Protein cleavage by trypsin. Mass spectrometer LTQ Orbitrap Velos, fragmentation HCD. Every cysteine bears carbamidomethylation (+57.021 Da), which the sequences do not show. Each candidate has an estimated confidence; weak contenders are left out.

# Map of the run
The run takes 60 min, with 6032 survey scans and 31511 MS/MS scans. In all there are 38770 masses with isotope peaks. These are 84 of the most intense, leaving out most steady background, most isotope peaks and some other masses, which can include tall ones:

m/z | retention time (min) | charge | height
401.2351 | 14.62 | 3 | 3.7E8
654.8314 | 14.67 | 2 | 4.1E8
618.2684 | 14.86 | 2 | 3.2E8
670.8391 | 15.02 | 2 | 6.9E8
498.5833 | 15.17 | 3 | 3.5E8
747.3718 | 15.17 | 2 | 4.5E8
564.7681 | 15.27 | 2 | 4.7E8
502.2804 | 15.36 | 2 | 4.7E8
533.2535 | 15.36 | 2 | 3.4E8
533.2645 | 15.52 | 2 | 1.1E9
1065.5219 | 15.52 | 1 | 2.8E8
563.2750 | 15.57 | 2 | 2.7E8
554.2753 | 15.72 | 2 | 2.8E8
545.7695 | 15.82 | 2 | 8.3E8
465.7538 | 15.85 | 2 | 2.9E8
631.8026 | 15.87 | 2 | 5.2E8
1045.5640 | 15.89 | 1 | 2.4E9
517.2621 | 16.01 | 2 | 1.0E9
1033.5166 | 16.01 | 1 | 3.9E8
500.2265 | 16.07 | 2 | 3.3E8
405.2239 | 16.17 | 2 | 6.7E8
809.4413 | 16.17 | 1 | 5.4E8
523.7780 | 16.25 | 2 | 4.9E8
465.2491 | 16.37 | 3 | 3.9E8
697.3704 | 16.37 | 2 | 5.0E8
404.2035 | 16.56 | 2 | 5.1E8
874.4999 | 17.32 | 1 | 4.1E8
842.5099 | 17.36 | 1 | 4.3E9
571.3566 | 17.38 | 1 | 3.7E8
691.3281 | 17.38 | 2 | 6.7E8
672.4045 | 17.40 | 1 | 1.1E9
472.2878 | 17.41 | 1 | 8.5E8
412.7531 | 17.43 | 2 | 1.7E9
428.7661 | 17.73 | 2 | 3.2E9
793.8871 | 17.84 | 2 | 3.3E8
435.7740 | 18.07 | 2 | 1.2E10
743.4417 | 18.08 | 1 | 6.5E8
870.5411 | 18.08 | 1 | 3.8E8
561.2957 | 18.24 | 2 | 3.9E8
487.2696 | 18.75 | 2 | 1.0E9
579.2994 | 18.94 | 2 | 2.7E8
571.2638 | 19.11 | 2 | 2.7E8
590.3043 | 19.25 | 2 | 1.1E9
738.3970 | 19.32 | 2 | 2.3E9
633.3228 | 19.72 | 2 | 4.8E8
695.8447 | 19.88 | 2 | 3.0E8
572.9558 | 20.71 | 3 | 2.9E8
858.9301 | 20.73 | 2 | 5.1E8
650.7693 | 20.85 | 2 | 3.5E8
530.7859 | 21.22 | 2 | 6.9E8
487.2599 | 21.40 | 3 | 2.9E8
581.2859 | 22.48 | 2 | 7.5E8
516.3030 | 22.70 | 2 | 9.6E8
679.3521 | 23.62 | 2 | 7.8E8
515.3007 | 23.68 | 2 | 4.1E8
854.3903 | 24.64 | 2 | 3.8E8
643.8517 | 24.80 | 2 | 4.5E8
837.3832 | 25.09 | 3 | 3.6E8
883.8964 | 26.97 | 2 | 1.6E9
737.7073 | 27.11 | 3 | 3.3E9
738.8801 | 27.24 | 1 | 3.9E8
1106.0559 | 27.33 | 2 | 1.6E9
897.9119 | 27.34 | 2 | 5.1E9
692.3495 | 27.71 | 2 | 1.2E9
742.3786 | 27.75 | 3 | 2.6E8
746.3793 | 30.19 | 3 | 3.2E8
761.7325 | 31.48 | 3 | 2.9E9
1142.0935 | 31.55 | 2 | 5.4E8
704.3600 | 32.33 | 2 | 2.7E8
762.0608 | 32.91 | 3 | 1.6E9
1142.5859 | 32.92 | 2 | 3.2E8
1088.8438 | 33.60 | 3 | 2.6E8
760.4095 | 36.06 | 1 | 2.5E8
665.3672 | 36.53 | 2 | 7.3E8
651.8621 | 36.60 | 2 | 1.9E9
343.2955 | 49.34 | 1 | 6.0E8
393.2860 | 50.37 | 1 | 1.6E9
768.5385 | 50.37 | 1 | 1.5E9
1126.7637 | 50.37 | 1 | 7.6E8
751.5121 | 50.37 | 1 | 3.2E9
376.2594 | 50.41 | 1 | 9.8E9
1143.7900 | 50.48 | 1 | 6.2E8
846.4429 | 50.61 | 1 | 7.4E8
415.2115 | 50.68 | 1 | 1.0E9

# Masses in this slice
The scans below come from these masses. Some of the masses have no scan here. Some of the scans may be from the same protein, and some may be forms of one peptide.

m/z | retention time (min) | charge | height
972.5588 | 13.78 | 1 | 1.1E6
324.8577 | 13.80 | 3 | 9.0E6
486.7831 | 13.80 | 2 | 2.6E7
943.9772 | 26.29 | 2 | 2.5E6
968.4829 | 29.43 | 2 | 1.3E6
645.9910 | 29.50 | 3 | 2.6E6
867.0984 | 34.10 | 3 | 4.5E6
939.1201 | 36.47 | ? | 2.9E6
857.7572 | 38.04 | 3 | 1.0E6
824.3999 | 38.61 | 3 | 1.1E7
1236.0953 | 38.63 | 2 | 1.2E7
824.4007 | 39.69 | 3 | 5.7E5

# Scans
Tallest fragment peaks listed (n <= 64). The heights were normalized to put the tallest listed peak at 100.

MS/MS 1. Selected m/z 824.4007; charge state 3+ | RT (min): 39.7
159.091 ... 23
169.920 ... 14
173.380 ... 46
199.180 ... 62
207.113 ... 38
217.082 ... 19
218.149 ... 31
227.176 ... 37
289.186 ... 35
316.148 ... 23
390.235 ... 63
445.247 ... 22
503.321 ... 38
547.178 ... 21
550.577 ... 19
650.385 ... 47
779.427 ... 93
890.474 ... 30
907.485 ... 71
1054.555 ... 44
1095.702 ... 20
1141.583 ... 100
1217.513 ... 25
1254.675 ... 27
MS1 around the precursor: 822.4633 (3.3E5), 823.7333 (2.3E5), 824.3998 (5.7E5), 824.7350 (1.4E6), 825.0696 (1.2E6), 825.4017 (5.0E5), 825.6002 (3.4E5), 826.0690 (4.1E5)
Match: LISEVDSDGDGEISFQEFLTAAK
Confidence: 0.99
Marked peaks:
199.180  a2
217.082  int(SE)
218.149  y2
227.176  b2
289.186  y3
316.148  int(SEV)
390.235  y4
445.247  y8-H2O(2+)
503.321  y5
650.385  y6
779.427  y7
907.485  y8
1054.555  y9
1141.583  y10
1217.513  b12
1254.675  y11

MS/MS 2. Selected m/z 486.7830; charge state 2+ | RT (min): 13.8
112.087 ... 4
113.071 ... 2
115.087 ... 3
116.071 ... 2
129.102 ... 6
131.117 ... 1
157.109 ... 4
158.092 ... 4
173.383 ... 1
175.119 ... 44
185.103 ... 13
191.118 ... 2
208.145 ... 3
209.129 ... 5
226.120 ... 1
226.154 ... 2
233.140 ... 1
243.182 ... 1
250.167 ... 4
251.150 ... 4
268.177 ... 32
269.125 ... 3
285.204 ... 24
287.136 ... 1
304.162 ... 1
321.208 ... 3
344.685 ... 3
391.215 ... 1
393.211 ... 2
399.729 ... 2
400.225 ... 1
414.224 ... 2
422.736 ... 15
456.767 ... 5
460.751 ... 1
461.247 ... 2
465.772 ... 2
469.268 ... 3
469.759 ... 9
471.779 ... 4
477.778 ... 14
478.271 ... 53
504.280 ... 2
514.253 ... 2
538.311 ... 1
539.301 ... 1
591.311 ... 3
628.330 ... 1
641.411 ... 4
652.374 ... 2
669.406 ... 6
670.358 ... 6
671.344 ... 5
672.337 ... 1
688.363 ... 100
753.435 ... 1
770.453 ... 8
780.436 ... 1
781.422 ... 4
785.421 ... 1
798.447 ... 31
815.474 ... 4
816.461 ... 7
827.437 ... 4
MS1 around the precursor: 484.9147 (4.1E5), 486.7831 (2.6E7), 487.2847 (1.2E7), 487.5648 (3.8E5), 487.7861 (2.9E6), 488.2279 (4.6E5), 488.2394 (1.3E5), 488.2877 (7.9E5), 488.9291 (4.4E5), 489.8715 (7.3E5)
Match: KRPSSLER
Confidence: 0.99
Marked peaks:
112.087  imm(R-NH3)
157.109  y1-H2O
158.092  y1-NH3
175.119  y1
268.177  b2-NH3
285.204  b2
287.136  y2-NH3
304.162  y2
344.685  y6(2+)
391.215  b7-NH3(2+)
399.729  b7(2+)
414.224  y7-NH3(2+)
422.736  y7(2+)
477.778  precursor-H2O(2+)
478.271  precursor-NH3(2+)
504.280  y4
514.253  int(PSSLE)
538.311  b5-H2O
591.311  y5
641.411  a6
652.374  b6-NH3
669.406  b6
670.358  y6-H2O
688.363  y6
770.453  a7
780.436  b7-H2O
781.422  b7-NH3
798.447  b7
827.437  y7-NH3

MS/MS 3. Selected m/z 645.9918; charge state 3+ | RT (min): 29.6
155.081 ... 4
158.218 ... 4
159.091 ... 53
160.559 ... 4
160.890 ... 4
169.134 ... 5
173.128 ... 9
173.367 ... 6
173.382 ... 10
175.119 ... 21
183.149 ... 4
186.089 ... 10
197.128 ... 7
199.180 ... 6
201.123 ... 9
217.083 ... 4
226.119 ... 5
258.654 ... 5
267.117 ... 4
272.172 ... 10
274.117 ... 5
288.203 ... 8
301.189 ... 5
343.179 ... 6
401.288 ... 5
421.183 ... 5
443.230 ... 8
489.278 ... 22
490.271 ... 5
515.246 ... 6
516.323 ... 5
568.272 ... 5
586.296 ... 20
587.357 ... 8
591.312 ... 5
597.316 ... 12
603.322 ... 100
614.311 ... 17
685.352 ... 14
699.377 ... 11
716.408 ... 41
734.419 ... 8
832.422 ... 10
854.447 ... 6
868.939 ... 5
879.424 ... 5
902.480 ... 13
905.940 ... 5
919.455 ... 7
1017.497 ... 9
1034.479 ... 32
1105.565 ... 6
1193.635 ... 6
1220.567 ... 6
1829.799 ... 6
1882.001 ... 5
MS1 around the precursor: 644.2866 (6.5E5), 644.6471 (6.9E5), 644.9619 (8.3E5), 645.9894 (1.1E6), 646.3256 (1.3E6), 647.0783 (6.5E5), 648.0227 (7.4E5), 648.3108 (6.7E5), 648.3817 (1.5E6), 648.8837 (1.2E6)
Match: DLQSDALYKADLEWLR
Confidence: 0.90
Marked peaks:
159.091  imm(W)
175.119  y1
201.123  a2
288.203  y2
443.230  y7-NH3(2+)
586.296  y4-NH3
597.316  y9(2+)
603.322  y4
699.377  y5-NH3
716.408  y5
854.447  y14(2+)
902.480  y7
1017.497  b9-NH3
1105.565  b10
1193.635  y9
1220.567  b11

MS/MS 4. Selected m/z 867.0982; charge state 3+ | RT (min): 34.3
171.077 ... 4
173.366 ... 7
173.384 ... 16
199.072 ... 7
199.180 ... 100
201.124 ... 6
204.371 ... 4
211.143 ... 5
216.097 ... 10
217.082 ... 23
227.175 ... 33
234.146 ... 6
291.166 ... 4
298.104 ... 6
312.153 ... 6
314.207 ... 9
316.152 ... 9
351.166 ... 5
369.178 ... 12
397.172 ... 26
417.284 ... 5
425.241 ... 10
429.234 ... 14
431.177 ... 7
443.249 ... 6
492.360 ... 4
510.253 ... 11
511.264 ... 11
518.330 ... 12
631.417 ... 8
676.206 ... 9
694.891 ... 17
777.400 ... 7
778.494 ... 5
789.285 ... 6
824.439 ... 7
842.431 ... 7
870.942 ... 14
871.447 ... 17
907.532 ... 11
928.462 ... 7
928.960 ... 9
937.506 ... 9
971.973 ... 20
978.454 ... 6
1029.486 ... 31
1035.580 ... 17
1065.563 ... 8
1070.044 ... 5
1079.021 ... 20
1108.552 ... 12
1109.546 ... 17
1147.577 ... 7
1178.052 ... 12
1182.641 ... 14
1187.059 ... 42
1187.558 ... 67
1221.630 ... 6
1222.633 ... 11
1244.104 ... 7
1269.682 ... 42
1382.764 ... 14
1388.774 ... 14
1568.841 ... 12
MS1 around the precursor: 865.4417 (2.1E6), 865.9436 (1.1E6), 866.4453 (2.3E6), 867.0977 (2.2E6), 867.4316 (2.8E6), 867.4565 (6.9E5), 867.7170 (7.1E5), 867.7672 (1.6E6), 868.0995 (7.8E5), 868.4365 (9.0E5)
Against scan 1, the neutral mass is about 128.09 Da heavier. Shared peaks include scan 1's b2. Shifted by that mass: that scan's y3 to 417.284 (y4 here), y4 to 518.330 (y5 here), y5 to 631.417 (y6 here), y7 to 907.532 (y8 here), y8 to 1035.580 (y9 here).
Match: LISEVDSDGDGEISFQEFLTAAKK
Confidence: 0.99
Marked peaks:
199.072  int(SE-H2O)
199.180  a2
201.124  int(IS)
217.082  int(SE)
227.175  b2
314.207  b3
316.152  int(SEV)
417.284  y4
425.241  b4-H2O
429.234  int(ISEV)
431.177  int(SEVD)
443.249  b4
518.330  y5
631.417  y6
842.431  y15(2+)
870.942  y16(2+)
871.447  y16(2+) 13C
907.532  y8
928.462  y17(2+)
928.960  y17(2+) 13C
971.973  y18(2+)
1029.486  y19(2+)
1035.580  y9
1079.021  y20(2+)
1178.052  y22-H2O(2+)
1182.641  y10
1187.059  y22(2+)
1187.558  y22(2+) 13C
1269.682  y11
1382.764  y12
1568.841  y14

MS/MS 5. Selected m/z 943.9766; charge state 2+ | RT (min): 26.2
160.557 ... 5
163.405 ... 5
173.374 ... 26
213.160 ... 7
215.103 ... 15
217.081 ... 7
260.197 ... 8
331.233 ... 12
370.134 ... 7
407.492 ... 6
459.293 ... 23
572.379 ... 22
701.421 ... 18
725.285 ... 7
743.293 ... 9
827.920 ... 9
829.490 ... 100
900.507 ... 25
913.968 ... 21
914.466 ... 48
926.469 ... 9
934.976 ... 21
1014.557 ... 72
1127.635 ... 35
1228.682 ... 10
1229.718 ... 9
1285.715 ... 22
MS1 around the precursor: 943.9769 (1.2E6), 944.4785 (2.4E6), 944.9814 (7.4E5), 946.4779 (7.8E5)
Match: VDTDGNGTINAQELGAALK
Confidence: 0.99
Marked peaks:
215.103  b2
217.081  int(DT)
260.197  y2
331.233  y3
459.293  y5
572.379  y6
701.421  y7
743.293  b8-NH3
827.920  y17-H2O(2+)
829.490  y8
900.507  y9
934.976  precursor-H2O(2+)
1014.557  y10
1127.635  y11
1228.682  y12
1285.715  y13

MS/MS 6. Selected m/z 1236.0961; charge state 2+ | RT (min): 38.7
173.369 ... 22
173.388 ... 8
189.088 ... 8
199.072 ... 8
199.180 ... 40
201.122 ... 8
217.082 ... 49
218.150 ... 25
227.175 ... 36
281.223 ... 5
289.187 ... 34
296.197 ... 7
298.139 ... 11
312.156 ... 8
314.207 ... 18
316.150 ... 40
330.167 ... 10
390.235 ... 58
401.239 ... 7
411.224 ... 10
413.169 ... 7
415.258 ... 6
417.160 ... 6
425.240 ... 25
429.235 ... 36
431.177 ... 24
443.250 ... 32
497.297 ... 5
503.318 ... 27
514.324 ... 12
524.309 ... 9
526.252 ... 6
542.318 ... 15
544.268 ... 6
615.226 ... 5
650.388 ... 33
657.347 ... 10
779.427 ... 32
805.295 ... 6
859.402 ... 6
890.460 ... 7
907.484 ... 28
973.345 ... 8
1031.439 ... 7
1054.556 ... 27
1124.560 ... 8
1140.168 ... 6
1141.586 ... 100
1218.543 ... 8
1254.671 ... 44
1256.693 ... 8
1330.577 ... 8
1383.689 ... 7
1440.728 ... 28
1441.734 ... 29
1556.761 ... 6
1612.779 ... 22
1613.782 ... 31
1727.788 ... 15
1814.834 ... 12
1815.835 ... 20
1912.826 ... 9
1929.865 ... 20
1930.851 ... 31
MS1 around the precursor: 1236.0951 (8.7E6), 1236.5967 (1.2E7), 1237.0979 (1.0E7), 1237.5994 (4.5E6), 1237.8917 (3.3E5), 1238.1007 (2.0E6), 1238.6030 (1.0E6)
The same neutral mass as scan 1, at another charge. The peaks in common include scan 1's y4, y5, y6, y7, y8, y9, y10 and y11.
Match: LISEVDSDGDGEISFQEFLTAAK
Confidence: 0.99
Marked peaks:
189.088  int(SE-CO)
199.072  int(SE-H2O)
199.180  a2
201.122  y2-NH3
217.082  int(SE)
218.150  y2
227.175  b2
289.187  y3
296.197  b3-H2O
298.139  int(SEV-H2O)
312.156  int(ISE-H2O)
314.207  b3
316.150  int(SEV)
330.167  int(ISE)
390.235  y4
415.258  a4
417.160  int(VDSD)
425.240  b4-H2O
429.235  int(ISEV)
431.177  int(SEVD)
443.250  b4
503.318  y5
514.324  a5
524.309  b5-H2O
542.318  b5
650.388  y6
657.347  b6
779.427  y7
859.402  b8
890.460  y8-NH3
907.484  y8
1031.439  b10
1054.556  y9
1124.560  y10-NH3
1141.586  y10
1254.671  y11
1440.728  y13
1441.734  y13 13C
1612.779  y15
1613.782  y15 13C
1727.788  y16
1814.834  y17
1815.835  y17 13C
1912.826  y18-NH3
1929.865  y18

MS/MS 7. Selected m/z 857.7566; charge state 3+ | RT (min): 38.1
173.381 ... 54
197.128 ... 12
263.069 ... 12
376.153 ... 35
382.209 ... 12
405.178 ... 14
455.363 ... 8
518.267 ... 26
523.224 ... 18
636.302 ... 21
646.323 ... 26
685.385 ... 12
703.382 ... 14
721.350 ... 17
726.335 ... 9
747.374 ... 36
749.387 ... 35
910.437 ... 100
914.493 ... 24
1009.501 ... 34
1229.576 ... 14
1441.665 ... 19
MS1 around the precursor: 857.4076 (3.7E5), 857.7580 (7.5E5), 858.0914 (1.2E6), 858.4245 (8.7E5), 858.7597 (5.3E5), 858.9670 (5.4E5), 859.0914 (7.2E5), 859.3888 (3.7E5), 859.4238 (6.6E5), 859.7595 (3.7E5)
Match: M[Oxidation]DIFLLPVANPDGYVYTQTQNR
Confidence: 0.99
Marked peaks:
197.128  int(PV)
263.069  b2
376.153  b3
382.209  int(PVAN)
518.267  y4
523.224  b4
636.302  b5
646.323  y5
747.374  y6
749.387  b6
910.437  y7
1009.501  y8
1229.576  y10
1441.665  y12

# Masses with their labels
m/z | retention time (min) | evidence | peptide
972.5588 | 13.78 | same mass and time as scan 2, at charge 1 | KRPSSLER
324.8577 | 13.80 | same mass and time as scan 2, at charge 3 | KRPSSLER
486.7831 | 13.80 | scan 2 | KRPSSLER
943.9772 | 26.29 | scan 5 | VDTDGNGTINAQELGAALK
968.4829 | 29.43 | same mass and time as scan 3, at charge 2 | DLQSDALYKADLEWLR
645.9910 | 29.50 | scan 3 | DLQSDALYKADLEWLR
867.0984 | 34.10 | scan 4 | LISEVDSDGDGEISFQEFLTAAKK
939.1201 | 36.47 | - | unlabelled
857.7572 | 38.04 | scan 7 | M[Oxidation]DIFLLPVANPDGYVYTQTQNR
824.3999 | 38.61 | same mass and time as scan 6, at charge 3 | LISEVDSDGDGEISFQEFLTAAK
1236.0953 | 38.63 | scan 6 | LISEVDSDGDGEISFQEFLTAAK
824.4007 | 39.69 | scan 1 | LISEVDSDGDGEISFQEFLTAAK